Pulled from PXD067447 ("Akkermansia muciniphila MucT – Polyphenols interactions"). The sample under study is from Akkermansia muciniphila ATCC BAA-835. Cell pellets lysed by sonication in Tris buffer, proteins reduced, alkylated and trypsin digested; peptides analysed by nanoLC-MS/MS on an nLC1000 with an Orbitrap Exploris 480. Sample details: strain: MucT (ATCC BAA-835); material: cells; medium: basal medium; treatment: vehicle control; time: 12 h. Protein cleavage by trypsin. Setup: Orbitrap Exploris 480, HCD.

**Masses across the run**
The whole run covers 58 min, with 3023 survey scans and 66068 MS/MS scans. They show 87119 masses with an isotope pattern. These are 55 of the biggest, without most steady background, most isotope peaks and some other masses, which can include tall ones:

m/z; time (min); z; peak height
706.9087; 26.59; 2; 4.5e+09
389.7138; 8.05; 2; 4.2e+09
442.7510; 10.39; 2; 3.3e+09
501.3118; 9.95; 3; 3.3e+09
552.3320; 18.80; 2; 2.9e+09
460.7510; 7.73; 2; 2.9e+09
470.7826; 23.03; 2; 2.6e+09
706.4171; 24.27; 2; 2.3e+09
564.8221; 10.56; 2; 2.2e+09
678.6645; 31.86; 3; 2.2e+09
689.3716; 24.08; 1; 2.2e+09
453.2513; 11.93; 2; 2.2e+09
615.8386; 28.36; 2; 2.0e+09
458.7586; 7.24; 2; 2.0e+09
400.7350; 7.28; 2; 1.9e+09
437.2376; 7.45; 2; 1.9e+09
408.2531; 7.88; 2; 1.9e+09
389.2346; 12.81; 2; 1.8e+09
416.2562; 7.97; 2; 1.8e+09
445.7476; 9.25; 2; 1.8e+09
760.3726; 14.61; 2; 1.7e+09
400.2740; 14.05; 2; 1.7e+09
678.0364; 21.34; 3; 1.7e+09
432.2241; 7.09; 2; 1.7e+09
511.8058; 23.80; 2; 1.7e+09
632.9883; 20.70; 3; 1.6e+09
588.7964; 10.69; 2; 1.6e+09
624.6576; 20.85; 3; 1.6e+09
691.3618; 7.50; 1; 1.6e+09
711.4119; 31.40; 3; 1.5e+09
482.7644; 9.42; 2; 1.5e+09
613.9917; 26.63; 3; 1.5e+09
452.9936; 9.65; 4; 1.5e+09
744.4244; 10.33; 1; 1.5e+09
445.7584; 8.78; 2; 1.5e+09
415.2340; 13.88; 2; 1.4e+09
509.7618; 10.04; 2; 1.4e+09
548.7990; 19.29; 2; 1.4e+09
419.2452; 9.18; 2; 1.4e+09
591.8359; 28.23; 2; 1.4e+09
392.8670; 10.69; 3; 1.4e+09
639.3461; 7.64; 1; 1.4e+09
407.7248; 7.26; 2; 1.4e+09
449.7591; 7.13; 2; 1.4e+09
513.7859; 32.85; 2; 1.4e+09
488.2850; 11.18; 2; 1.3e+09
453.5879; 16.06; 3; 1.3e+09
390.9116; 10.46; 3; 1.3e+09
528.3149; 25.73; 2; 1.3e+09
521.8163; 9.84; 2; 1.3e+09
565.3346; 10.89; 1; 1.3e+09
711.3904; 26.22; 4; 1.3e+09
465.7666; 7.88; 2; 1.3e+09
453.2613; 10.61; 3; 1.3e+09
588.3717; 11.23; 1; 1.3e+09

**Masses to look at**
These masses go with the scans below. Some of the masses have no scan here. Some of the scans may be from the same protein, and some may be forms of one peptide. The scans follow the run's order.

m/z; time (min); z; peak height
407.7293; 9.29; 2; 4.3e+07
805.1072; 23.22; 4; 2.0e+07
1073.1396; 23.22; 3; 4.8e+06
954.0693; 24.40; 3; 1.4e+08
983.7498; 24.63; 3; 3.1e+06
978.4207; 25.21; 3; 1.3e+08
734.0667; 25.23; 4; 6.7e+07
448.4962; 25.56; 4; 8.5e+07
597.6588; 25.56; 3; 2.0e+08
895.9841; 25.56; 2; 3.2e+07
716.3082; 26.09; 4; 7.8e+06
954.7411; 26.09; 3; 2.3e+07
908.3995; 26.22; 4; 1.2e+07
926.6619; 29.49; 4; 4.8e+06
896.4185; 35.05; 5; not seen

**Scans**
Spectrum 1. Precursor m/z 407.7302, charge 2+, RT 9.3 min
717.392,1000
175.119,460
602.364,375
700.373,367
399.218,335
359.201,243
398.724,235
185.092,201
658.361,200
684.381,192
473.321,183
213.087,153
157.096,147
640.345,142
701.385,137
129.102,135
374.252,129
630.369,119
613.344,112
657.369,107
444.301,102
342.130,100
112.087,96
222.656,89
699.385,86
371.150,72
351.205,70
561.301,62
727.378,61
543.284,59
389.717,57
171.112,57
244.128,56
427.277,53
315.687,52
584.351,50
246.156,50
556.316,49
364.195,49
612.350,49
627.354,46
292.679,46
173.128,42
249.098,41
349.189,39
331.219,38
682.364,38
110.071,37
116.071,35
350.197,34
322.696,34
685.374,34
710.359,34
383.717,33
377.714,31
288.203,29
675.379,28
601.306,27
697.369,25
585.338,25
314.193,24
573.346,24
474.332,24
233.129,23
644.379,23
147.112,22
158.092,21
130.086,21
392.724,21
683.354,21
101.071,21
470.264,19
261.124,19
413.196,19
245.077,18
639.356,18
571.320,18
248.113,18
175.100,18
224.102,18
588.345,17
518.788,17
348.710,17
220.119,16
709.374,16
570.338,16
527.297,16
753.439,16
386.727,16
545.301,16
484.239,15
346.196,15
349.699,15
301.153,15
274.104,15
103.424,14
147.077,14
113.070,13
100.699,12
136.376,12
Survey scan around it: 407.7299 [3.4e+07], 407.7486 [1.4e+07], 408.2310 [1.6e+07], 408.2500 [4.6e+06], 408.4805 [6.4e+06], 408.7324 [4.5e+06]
Top candidate: PSGEIRR
Confidence: confident, 99%
Ions assigned:
ion	m/z
y(6)	717.39
y(1)	175.12
y(6)-NH3	700.37
precursor-NH3++	399.22
y(6)++	359.20
precursor-H2O++	398.72
b(2)	185.09
a(2)	157.10
b(6)	640.35
y(5)	630.37
y(5)-NH3	613.34
y(3)	444.30
imm R-NH3	112.09
y(6)-H2O	699.39
b(4)	371.15
y(3)-NH3	427.28
y(5)++	315.69
y(4)-NH3	556.32
y(5)-H2O	612.35
y(2)	331.22
y(6)-H2O++	350.20
y(2)-NH3	314.19
y(4)	573.35
y(1)-NH3	158.09
b(3)-H2O	224.10
b(5)	484.24
SGE internal	274.10

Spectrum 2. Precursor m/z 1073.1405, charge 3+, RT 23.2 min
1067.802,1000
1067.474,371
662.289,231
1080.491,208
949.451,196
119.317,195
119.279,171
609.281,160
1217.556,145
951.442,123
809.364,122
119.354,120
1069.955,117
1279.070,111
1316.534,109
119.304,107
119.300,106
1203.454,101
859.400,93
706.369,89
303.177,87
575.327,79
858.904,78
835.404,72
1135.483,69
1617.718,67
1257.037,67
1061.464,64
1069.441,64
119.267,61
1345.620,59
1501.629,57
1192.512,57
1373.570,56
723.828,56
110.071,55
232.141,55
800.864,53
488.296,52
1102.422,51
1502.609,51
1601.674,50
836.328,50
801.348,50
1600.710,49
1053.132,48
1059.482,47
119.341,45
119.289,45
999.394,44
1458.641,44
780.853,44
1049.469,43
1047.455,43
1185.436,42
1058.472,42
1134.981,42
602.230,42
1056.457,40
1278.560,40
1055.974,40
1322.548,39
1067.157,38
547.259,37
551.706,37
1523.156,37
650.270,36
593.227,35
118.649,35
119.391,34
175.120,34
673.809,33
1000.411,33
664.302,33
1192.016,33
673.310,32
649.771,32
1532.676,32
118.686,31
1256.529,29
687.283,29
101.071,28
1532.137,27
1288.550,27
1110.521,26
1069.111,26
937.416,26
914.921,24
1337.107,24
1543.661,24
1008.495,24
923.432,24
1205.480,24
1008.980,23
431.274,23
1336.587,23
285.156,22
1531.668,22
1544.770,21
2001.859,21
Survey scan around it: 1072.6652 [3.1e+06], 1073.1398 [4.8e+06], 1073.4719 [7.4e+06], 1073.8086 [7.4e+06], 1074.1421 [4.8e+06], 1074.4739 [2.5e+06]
Top candidate: RFNEDC[Propionamide]YCTIGQVGNTQHMNEMSGKAGR
Confidence: probable, 90%
Ions assigned:
ion	m/z
precursor-NH3+++ 13C	1067.80
precursor-NH3+++	1067.47
b(5)	662.29
y(10)	1080.49
y(9)	949.45
y(11)++	609.28
y(11)	1217.56
y(18)++	951.44
y(15)++	809.36
y(23)++ 13C	1279.07
b(10)	1316.53
b(9)	1203.45
y(16)++ 13C	859.40
y(7)	706.37
y(3)	303.18
y(6)	575.33
y(16)++	858.90
y(8)	835.40
b(19)++ 13C	1135.48
y(15)	1617.72
b(21)++ 13C	1257.04
y(12)	1345.62
b(12)	1501.63
b(20)++ 13C	1192.51
b(11)	1373.57
y(13)++	723.83
imm H	110.07
y(2)	232.14
y(15)-NH3++	800.86
y(5)	488.30
b(8)	1102.42
b(6)	836.33
b(13)	1600.71
b(7)	999.39
y(14)++	780.85
b(9)-H2O	1185.44
b(19)++	1134.98
b(9)++	602.23
y(23)++	1278.56
precursor-H2O+++	1067.16
b(4)	547.26
b(8)++	551.71
b(10)-NH3++	650.27
b(9)-H2O++	593.23
y(1)	175.12
y(12)++ 13C	673.81
y(12)-H2O++	664.30
b(20)++	1192.02
y(12)++	673.31
b(10)-H2O++	649.77
b(21)++	1256.53
b(11)++	687.28
imm Q	101.07
a(10)	1288.55
y(14)-NH3	1543.66
y(4)	431.27
GQV internal	285.16

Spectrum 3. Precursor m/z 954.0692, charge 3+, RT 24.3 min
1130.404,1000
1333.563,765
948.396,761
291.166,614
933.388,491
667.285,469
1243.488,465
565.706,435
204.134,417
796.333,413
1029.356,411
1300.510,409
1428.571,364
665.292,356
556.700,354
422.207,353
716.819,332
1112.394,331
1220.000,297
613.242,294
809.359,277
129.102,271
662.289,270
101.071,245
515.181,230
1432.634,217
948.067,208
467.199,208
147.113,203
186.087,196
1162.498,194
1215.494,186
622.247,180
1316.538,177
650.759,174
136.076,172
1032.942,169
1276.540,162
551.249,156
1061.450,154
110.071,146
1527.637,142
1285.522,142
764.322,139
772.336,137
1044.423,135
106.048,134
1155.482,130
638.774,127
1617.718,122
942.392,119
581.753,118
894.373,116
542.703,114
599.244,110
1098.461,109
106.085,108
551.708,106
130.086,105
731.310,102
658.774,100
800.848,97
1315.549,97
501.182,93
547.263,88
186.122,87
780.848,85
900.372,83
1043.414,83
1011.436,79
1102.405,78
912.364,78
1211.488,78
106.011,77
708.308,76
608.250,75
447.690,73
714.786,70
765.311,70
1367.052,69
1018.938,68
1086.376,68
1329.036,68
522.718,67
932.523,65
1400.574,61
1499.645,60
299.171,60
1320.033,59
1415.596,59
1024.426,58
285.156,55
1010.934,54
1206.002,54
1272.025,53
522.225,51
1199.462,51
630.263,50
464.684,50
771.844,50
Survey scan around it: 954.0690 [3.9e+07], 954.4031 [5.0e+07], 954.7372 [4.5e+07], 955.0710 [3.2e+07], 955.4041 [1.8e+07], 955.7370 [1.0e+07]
Top candidate: RFNEDCYCT[Dehydrated]IGQVGNTQH[Oxidation]MNEMSGK
Confidence: unlikely, 35%
Ions assigned:
ion	m/z
precursor-NH3+++	948.40
y(3)	291.17
y(2)	204.13
y(7)	796.33
y(6)	665.29
y(4)	422.21
b(21)++	1220.00
y(1)-H2O	129.10
b(5)	662.29
imm Q	101.07
precursor-H2O+++	948.07
y(1)	147.11
imm Y	136.08
b(18)++	1032.94
y(5)	551.25
imm H	110.07
b(22)++	1285.52
b(20)++	1155.48
b(19)++	1098.46
y(1)-NH3	130.09
b(4)	547.26
y(2)-H2O	186.12
b(21)-NH3++	1211.49
b(23)++	1329.04
IGQ internal	299.17
b(23)-H2O++	1320.03
b(18)-NH3++	1024.43
GQV internal	285.16
b(7)++	464.68

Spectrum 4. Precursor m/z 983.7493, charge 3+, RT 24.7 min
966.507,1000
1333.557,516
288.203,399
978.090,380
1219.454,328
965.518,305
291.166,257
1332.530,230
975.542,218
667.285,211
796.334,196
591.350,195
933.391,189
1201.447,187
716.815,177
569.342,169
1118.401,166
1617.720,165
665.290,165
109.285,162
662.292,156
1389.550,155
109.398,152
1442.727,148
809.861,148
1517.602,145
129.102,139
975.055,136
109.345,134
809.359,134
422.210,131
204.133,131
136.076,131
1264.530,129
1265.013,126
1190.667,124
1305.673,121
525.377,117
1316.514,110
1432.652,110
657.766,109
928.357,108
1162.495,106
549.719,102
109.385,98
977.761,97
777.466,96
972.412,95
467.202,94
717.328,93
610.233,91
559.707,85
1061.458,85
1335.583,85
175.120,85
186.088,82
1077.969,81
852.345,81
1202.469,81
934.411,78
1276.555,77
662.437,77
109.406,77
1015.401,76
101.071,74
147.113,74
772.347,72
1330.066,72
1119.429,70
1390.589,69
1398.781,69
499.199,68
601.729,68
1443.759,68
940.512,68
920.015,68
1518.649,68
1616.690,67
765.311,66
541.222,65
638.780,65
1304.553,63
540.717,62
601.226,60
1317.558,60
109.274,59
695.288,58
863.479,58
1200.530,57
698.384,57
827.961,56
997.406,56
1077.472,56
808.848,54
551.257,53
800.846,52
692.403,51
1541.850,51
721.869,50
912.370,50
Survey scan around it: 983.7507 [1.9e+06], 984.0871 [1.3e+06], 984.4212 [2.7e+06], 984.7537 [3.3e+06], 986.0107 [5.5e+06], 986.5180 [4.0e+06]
Top candidate: RFNEDCYC[Propionamide]TIGQVGNTQH[Oxidation]MNEMSGK
Confidence: unlikely, 35%
Ions assigned:
ion	m/z
precursor-NH3+++	978.09
y(3)	291.17
y(12)-NH3	1332.53
y(7)	796.33
y(6)	665.29
b(5)	662.29
y(1)-H2O	129.10
y(4)	422.21
y(2)	204.13
imm Y	136.08
b(21)++	1264.53
b(10)	1316.51
b(7)	928.36
precursor-H2O+++	977.76
b(18)++ 13C	1077.97
imm Q	101.07
y(1)	147.11
b(22)++	1330.07
y(15)-NH3	1616.69
b(6)	765.31
b(18)++	1077.47
y(15)-NH3++	808.85
y(5)	551.26
b(13)++	800.85

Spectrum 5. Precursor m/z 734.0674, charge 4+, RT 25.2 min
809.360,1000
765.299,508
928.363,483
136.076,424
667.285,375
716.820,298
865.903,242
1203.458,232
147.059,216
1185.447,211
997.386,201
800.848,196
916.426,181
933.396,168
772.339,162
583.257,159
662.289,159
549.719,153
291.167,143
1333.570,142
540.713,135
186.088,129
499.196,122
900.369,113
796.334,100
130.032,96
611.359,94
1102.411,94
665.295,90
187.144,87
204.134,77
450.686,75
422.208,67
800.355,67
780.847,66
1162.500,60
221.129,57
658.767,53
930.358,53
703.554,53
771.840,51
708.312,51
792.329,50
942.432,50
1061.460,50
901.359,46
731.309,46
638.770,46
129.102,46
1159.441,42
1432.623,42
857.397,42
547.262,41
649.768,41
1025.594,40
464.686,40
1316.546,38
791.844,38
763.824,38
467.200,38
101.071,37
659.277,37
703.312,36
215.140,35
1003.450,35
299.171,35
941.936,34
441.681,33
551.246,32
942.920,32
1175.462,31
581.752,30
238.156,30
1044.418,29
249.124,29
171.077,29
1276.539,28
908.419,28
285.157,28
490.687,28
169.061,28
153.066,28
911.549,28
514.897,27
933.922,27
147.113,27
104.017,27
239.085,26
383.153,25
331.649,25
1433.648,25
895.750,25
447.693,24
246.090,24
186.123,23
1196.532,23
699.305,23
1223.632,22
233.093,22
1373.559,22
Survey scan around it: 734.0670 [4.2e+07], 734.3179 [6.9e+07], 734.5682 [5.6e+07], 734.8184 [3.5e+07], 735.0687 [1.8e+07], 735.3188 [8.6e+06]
Against scan 2, this peptide measures about 284.16 Da lighter. Shared peaks include scan 2's b(4), b(5), b(8), b(9), b(10) and b(11). Moved by the same mass: that scan's y(4) to 147.11 (y(1) here), y(5) to 204.13 (y(2) here), y(6) to 291.17 (y(3) here), y(7) to 422.21 (y(4) here), y(8) to 551.25 (y(5) here).
Top candidate: RFNEDCYC[Propionamide]TIGQVGNTQHMNEMSGK
Confidence: probable, 90%
Ions assigned:
ion	m/z
y(15)++	809.36
b(6)	765.30
b(7)	928.36
imm Y	136.08
y(12)++	667.29
y(13)++	716.82
y(16)++	865.90
b(9)	1203.46
b(9)-H2O	1185.45
b(13)++	800.85
y(17)++	916.43
y(8)	933.40
y(14)-NH3++	772.34
b(5)	662.29
y(3)	291.17
y(12)	1333.57
GQ internal	186.09
a(7)	900.37
y(7)	796.33
b(8)	1102.41
y(6)	665.30
TI-CO internal	187.14
y(2)	204.13
y(4)	422.21
y(15)-H2O++	800.36
y(14)++	780.85
y(10)	1162.50
y(14)-H2O++	771.84
y(13)-NH3++	708.31
b(13)-NH3++	792.33
y(9)	1061.46
y(11)++	638.77
y(1)-H2O	129.10
y(13)	1432.62
y(16)-NH3++	857.40
b(4)	547.26
b(10)-H2O++	649.77
b(7)++	464.69
b(10)	1316.55
b(13)-H2O++	791.84
y(8)++	467.20
imm Q	101.07
TI internal	215.14
y(18)++	1003.45
IGQ internal	299.17
y(5)	551.25
a(9)	1175.46
y(10)++	581.75
y(9)-NH3	1044.42
y(11)	1276.54
GQV internal	285.16
y(1)	147.11
b(6)++	383.15
b(5)++	331.65
MN internal	246.09
y(2)-H2O	186.12
b(11)	1373.56

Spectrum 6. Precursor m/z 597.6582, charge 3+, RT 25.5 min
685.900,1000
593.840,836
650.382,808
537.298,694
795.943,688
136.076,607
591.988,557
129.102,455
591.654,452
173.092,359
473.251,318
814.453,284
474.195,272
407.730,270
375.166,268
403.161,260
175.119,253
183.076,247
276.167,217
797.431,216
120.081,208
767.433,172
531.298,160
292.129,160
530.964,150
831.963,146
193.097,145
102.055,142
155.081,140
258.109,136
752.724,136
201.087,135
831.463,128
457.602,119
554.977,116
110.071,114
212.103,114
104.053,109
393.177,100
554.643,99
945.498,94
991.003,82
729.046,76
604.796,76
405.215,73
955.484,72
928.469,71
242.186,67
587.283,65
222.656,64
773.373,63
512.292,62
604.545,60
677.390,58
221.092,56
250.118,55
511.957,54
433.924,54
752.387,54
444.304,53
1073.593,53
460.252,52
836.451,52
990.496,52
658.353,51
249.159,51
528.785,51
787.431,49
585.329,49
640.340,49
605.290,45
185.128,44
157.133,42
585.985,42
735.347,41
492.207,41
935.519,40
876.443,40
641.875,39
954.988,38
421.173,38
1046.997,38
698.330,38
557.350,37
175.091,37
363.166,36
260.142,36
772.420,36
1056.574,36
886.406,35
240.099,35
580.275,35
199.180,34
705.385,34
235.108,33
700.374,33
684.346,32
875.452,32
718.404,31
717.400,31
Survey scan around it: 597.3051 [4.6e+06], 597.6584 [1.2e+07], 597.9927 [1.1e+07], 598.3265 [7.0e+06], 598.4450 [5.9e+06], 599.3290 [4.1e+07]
Against scan 1, this peptide measures about 976.51 Da heavier. Recurring here: that scan's y(1), y(3) and y(6).
Top candidate: EAGYALIKMPSGEIRR
Confidence: confident, 99%
Ions assigned:
ion	m/z
y(12)++	685.90
y(10)++	593.84
y(11)++	650.38
y(9)++	537.30
y(14)++	795.94
imm Y	136.08
precursor-NH3+++	591.99
precursor-H2O+++	591.65
a(2)	173.09
y(8)++	473.25
y(7)	814.45
b(5)-H2O	474.20
y(7)++	407.73
b(4)-H2O	403.16
y(1)	175.12
b(2)-H2O	183.08
y(7)-NH3	797.43
y(13)++	767.43
y(14)+++ 13C	531.30
AGY internal	292.13
y(14)+++	530.96
y(15)++ 13C	831.96
GY-CO internal	193.10
a(1)	102.06
b(3)	258.11
b(2)	201.09
y(15)++	831.46
y(15)+++ 13C	554.98
imm M	104.05
a(4)	393.18
y(15)+++	554.64
y(8)	945.50
GYAL internal	405.22
y(8)-NH3	928.47
IK internal	242.19
b(6)-H2O	587.28
y(3)++	222.66
y(13)+++ 13C	512.29
y(12)-NH3++	677.39
GY internal	221.09
y(13)+++	511.96
y(3)	444.30
y(9)	1073.59
b(10)-H2O++	528.79
y(14)-NH3++	787.43
y(10)-NH3++	585.33
PSGEIR internal	640.34
b(6)	605.29
AL internal	185.13
AL-CO internal	157.13
b(5)	492.21
y(11)-NH3++	641.88
b(4)	421.17
AGYA internal	363.17
KM internal	260.14
b(3)-H2O	240.10
YA internal	235.11
y(6)	717.40

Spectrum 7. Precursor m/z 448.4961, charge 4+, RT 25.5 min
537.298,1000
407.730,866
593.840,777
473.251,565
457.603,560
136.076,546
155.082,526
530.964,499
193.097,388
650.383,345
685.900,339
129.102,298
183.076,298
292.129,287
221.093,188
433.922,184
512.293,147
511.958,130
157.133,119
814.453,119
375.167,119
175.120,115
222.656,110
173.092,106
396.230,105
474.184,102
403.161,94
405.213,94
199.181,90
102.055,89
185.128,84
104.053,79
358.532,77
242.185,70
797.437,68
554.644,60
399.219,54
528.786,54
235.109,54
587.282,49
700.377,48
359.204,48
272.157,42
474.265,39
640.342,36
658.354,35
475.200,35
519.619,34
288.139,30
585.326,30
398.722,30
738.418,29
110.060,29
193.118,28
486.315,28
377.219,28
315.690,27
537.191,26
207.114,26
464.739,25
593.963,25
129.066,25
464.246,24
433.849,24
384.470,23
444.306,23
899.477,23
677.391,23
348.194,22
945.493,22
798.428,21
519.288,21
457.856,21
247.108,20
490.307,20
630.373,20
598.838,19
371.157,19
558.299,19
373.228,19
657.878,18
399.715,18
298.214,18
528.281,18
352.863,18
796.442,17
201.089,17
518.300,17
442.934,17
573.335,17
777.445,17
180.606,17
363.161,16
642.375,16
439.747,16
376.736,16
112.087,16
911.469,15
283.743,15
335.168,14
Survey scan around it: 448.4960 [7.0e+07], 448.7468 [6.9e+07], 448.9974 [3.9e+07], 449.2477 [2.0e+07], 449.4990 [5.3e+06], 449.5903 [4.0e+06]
Same neutral mass as scan 6, at another charge and at about the same time. Shared peaks include that scan's y(8)++, y(9)++, y(10)++, y(11)++, y(12)++, y(13)+++, y(14)+++ and y(15)+++.
Top candidate: EAGYALIKMPSGEIRR
Confidence: confident, 99%
Ions assigned:
ion	m/z
y(9)++	537.30
y(7)++	407.73
y(10)++	593.84
y(8)++	473.25
y(12)+++	457.60
imm Y	136.08
y(14)+++	530.96
GY-CO internal	193.10
y(11)++	650.38
y(12)++	685.90
b(2)-H2O	183.08
AGY internal	292.13
GY internal	221.09
y(11)+++	433.92
y(13)+++ 13C	512.29
y(13)+++	511.96
AL-CO internal	157.13
y(7)	814.45
y(1)	175.12
y(3)++	222.66
a(2)	173.09
y(10)+++	396.23
b(4)-H2O	403.16
GYAL internal	405.21
a(1)	102.06
AL internal	185.13
imm M	104.05
y(9)+++	358.53
IK internal	242.19
y(15)+++	554.64
y(7)-NH3++	399.22
b(10)-H2O++	528.79
YA internal	235.11
b(6)-H2O	587.28
y(6)++	359.20
y(7)+++	272.16
PSGEIR internal	640.34
y(10)-NH3++	585.33
y(7)-H2O++	398.72
LIKM internal	486.32
y(5)++	315.69
YA-CO internal	207.11
y(8)-NH3++	464.74
AG internal	129.07
y(8)-H2O++	464.25
y(3)	444.31
y(12)-NH3++	677.39
YAL internal	348.19
y(8)	945.49
y(5)	630.37
PSGE internal	371.16
IKM internal	373.23
ALI internal	298.21
y(7)-H2O	796.44
b(2)	201.09
imm R-NH3	112.09

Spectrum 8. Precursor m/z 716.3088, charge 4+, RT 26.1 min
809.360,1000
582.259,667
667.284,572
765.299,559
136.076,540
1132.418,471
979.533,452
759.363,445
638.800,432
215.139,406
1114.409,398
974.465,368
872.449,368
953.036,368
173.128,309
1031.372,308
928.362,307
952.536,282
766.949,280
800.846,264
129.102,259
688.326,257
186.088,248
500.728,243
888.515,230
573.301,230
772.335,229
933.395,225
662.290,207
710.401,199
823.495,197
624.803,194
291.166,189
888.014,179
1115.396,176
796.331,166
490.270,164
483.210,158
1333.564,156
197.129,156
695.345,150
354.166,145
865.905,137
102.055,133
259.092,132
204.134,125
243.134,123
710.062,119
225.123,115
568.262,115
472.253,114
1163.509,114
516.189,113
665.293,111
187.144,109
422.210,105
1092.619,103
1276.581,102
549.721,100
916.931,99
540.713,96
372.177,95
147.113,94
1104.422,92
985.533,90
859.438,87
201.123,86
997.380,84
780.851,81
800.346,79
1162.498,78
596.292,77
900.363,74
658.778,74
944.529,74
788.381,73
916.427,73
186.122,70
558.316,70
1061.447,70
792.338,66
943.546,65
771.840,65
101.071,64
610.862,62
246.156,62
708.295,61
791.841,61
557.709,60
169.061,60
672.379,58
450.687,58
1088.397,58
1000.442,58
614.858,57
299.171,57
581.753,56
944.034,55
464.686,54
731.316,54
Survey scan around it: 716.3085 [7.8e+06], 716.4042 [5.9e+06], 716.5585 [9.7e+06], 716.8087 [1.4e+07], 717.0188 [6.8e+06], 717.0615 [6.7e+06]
Compared with scan 5, the neutral mass is about 71.03 Da lighter. Recurring here: that scan's y(10), y(10)++, y(12), y(12)++, y(14)++, y(15)++, y(16)++ and y(17)++. Moved by the same mass: scan 5's b(8) to 1031.37, b(9) to 1132.42.
Top candidate: RFNEDCYCTIGQVGNTQHMNEMSGK
Confidence: confident, 99%
Ions assigned:
ion	m/z
y(15)++	809.36
y(12)++	667.28
b(6)	765.30
imm Y	136.08
b(9)	1132.42
b(9)-H2O	1114.41
b(8)	1031.37
b(7)	928.36
y(15)-NH3++	800.85
y(1)-H2O	129.10
y(14)-NH3++	772.34
y(8)	933.40
b(5)	662.29
y(3)	291.17
b(9)-NH3	1115.40
y(7)	796.33
y(12)	1333.56
y(16)++	865.91
imm E	102.06
y(2)	204.13
b(8)++	516.19
y(6)	665.29
y(4)	422.21
y(17)++ 13C	916.93
y(1)	147.11
a(9)	1104.42
y(14)++	780.85
y(10)	1162.50
a(7)	900.36
y(12)-NH3++	658.78
y(17)++	916.43
y(2)-H2O	186.12
y(9)	1061.45
y(14)-H2O++	771.84
imm Q	101.07
b(9)-H2O++	557.71
IGQ internal	299.17
y(10)++	581.75
b(7)++	464.69
Probably co-isolated: TVDDFRHEYIIADTPEAR (3+), giving b(2) 201.12, y(2) 246.16, y(4) 472.25, y(5) 573.30, y(6) 688.33, y(7) 759.36, y(8) 872.45, y(9) 985.53, b(8) 1000.44, b(9) 1163.51

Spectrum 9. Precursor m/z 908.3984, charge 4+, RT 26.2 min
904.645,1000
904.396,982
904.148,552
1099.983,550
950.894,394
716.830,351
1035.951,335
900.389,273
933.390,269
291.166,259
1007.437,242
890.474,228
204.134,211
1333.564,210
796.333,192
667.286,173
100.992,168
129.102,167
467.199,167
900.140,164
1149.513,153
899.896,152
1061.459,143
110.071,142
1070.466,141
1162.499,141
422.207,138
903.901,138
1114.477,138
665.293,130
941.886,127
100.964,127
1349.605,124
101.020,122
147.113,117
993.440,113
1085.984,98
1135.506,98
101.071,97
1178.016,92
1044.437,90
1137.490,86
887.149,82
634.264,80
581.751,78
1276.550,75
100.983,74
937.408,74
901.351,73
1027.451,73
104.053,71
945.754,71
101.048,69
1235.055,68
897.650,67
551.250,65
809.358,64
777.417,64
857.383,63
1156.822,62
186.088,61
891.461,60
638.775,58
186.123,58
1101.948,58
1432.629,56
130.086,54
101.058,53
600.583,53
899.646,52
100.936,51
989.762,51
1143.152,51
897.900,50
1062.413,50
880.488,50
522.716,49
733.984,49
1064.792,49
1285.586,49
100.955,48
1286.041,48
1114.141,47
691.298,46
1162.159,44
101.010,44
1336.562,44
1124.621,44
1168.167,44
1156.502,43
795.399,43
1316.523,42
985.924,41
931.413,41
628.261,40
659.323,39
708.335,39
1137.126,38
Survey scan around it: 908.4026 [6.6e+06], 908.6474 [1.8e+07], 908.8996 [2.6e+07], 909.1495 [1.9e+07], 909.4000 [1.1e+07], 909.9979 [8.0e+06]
Top candidate: no reliable match

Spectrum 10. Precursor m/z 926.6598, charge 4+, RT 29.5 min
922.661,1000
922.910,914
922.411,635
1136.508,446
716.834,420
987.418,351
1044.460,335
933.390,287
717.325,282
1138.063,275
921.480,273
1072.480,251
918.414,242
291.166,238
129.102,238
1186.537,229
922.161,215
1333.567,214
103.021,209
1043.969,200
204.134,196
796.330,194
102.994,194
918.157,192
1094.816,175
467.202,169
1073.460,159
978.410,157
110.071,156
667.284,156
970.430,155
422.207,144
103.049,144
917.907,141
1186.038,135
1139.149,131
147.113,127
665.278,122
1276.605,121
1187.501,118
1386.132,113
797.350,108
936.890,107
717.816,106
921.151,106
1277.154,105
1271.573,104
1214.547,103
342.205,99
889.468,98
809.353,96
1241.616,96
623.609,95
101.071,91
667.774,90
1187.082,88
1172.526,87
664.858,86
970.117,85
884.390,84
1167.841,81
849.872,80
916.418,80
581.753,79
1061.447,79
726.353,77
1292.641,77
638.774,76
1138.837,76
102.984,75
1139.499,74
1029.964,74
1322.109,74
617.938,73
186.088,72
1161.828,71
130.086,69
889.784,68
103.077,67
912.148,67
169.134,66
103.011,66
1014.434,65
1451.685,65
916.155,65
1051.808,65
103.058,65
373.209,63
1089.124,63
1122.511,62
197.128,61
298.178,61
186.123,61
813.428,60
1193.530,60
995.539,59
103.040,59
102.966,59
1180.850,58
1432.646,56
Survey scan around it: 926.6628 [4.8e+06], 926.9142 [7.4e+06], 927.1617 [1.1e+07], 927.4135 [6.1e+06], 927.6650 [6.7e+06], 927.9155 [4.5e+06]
Relative to scan 5, the neutral mass is about 770.37 Da heavier. The peaks in common include scan 5's y(8)++, y(9), y(10)++, y(11)++, y(12), y(12)++, y(15)++ and y(17)++. Moved by the same mass, divided by the ion's charge: scan 5's b(5) to 1432.65 (b(12) here), b(5)++ to 716.83 (b(12)++ here), b(7)++ to 849.87 (b(14)++ here), b(13)++ to 1186.04 (b(20)++ here).
Top candidate: MPSGEIRRFNEDCYC[Propionamide]TIGQVGNTQHMNEMSGK
Confidence: likely, 75%
Ions assigned:
ion	m/z
precursor-NH3++++ 13C	922.66
precursor-NH3++++ 13C2	922.91
precursor-NH3++++	922.41
b(19)++	1136.51
b(12)++	716.83
b(16)++	987.42
y(8)	933.39
b(18)++	1072.48
y(3)	291.17
y(1)-H2O	129.10
b(20)++ 13C	1186.54
precursor-H2O++++	922.16
y(12)	1333.57
b(17)++	1043.97
y(2)	204.13
y(7)	796.33
b(28)+++	1094.82
y(8)++	467.20
y(25)+++	978.41
imm H	110.07
y(12)++	667.28
y(4)	422.21
b(20)++	1186.04
y(1)	147.11
b(24)++	1386.13
b(15)++	936.89
b(22)++	1271.57
b(21)++	1214.55
y(15)++	809.35
imm Q	101.07
b(25)+++	970.12
b(14)++	849.87
y(17)++	916.42
y(10)++	581.75
y(9)	1061.45
y(11)++	638.77
b(23)++	1322.11
GQ internal	186.09
y(1)-NH3	130.09
b(27)+++	1051.81
y(2)-H2O	186.12
b(12)	1432.65

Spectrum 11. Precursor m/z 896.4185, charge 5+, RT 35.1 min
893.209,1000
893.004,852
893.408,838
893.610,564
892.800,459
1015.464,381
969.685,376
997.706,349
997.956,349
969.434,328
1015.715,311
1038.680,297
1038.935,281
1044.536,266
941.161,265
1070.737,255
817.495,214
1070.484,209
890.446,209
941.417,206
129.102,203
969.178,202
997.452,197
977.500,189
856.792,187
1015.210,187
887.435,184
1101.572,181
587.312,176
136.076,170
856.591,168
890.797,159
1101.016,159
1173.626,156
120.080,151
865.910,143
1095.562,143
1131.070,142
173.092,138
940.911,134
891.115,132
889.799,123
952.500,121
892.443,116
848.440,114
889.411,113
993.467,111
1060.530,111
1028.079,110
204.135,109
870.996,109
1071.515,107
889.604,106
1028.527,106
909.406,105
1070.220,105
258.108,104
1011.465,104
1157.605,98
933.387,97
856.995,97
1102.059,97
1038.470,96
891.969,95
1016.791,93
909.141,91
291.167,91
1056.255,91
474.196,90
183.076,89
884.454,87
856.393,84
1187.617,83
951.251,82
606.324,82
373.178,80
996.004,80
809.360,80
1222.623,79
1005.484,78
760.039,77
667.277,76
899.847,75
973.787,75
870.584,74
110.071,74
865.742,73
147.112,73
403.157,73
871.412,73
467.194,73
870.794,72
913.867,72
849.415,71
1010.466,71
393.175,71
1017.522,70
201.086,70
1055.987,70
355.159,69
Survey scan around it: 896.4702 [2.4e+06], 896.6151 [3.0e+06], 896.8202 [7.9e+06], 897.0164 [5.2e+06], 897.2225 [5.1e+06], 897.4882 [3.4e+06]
Against scan 8, this peptide measures about 1615.85 Da heavier. Recurring here: scan 8's y(1), y(2), y(3), y(8), y(12)++, y(15)++ and y(16)++.
Top candidate: EAGYALIKMPSGEIRRFNEDCYCTIGQVGNTQHMNEMSGK
Confidence: probable, 90%
Ions assigned:
ion	m/z
precursor-NH3^5 13C	893.21
precursor-NH3^5	893.00
precursor-NH3^5 13C2	893.41
precursor-NH3^5 13C3	893.61
precursor-H2O^5	892.80
y(1)-H2O	129.10
b(9)	977.50
y(38)^5 13C2	856.79
imm Y	136.08
y(38)^5 13C	856.59
imm F	120.08
y(16)++	865.91
b(20)-NH3++	1131.07
a(2)	173.09
y(2)	204.14
b(3)	258.11
y(8)	933.39
y(38)^5 13C3	857.00
y(3)	291.17
b(5)-H2O	474.20
b(2)-H2O	183.08
y(38)^5	856.39
y(15)++	809.36
b(20)+++	760.04
y(12)++	667.28
imm H	110.07
y(1)	147.11
b(4)-H2O	403.16
y(8)++	467.19
b(18)++	1017.52
b(2)	201.09

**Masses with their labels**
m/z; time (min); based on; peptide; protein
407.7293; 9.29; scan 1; PSGEIRR; rplB
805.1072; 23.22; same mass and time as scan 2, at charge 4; RFNEDC[Propionamide]YCTIGQVGNTQHMNEMSGKAGR; rplB
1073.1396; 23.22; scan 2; RFNEDC[Propionamide]YCTIGQVGNTQHMNEMSGKAGR; rplB
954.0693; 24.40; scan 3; RFNEDCYCT[Dehydrated]IGQVGNTQH[Oxidation]MNEMSGK (only a guess); rplB, if the peptide is right
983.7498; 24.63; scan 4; RFNEDCYC[Propionamide]TIGQVGNTQH[Oxidation]MNEMSGK (only a guess); rplB, if the peptide is right
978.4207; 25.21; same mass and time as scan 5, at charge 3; RFNEDCYC[Propionamide]TIGQVGNTQHMNEMSGK; rplB
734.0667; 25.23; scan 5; RFNEDCYC[Propionamide]TIGQVGNTQHMNEMSGK; rplB
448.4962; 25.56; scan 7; EAGYALIKMPSGEIRR; rplB
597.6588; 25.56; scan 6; EAGYALIKMPSGEIRR; rplB
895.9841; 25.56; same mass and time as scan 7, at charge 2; EAGYALIKMPSGEIRR; rplB
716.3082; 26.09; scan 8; RFNEDCYCTIGQVGNTQHMNEMSGK; rplB
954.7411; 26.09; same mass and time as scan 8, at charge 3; RFNEDCYCTIGQVGNTQHMNEMSGK; rplB
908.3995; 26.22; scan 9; unknown; -
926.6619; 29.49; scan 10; MPSGEIRRFNEDCYC[Propionamide]TIGQVGNTQHMNEMSGK (uncertain); rplB, if the peptide is right
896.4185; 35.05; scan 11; EAGYALIKMPSGEIRRFNEDCYCTIGQVGNTQHMNEMSGK; rplB

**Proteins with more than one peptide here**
- Scans 1, 2, 5, 6, 7, 8 and 11: 5 peptides of Large ribosomal subunit protein uL2 (rplB, B2UMT7). These scans cover residues 168-210 of its 278 residues. Scans 3, 4 and 10 may belong here too.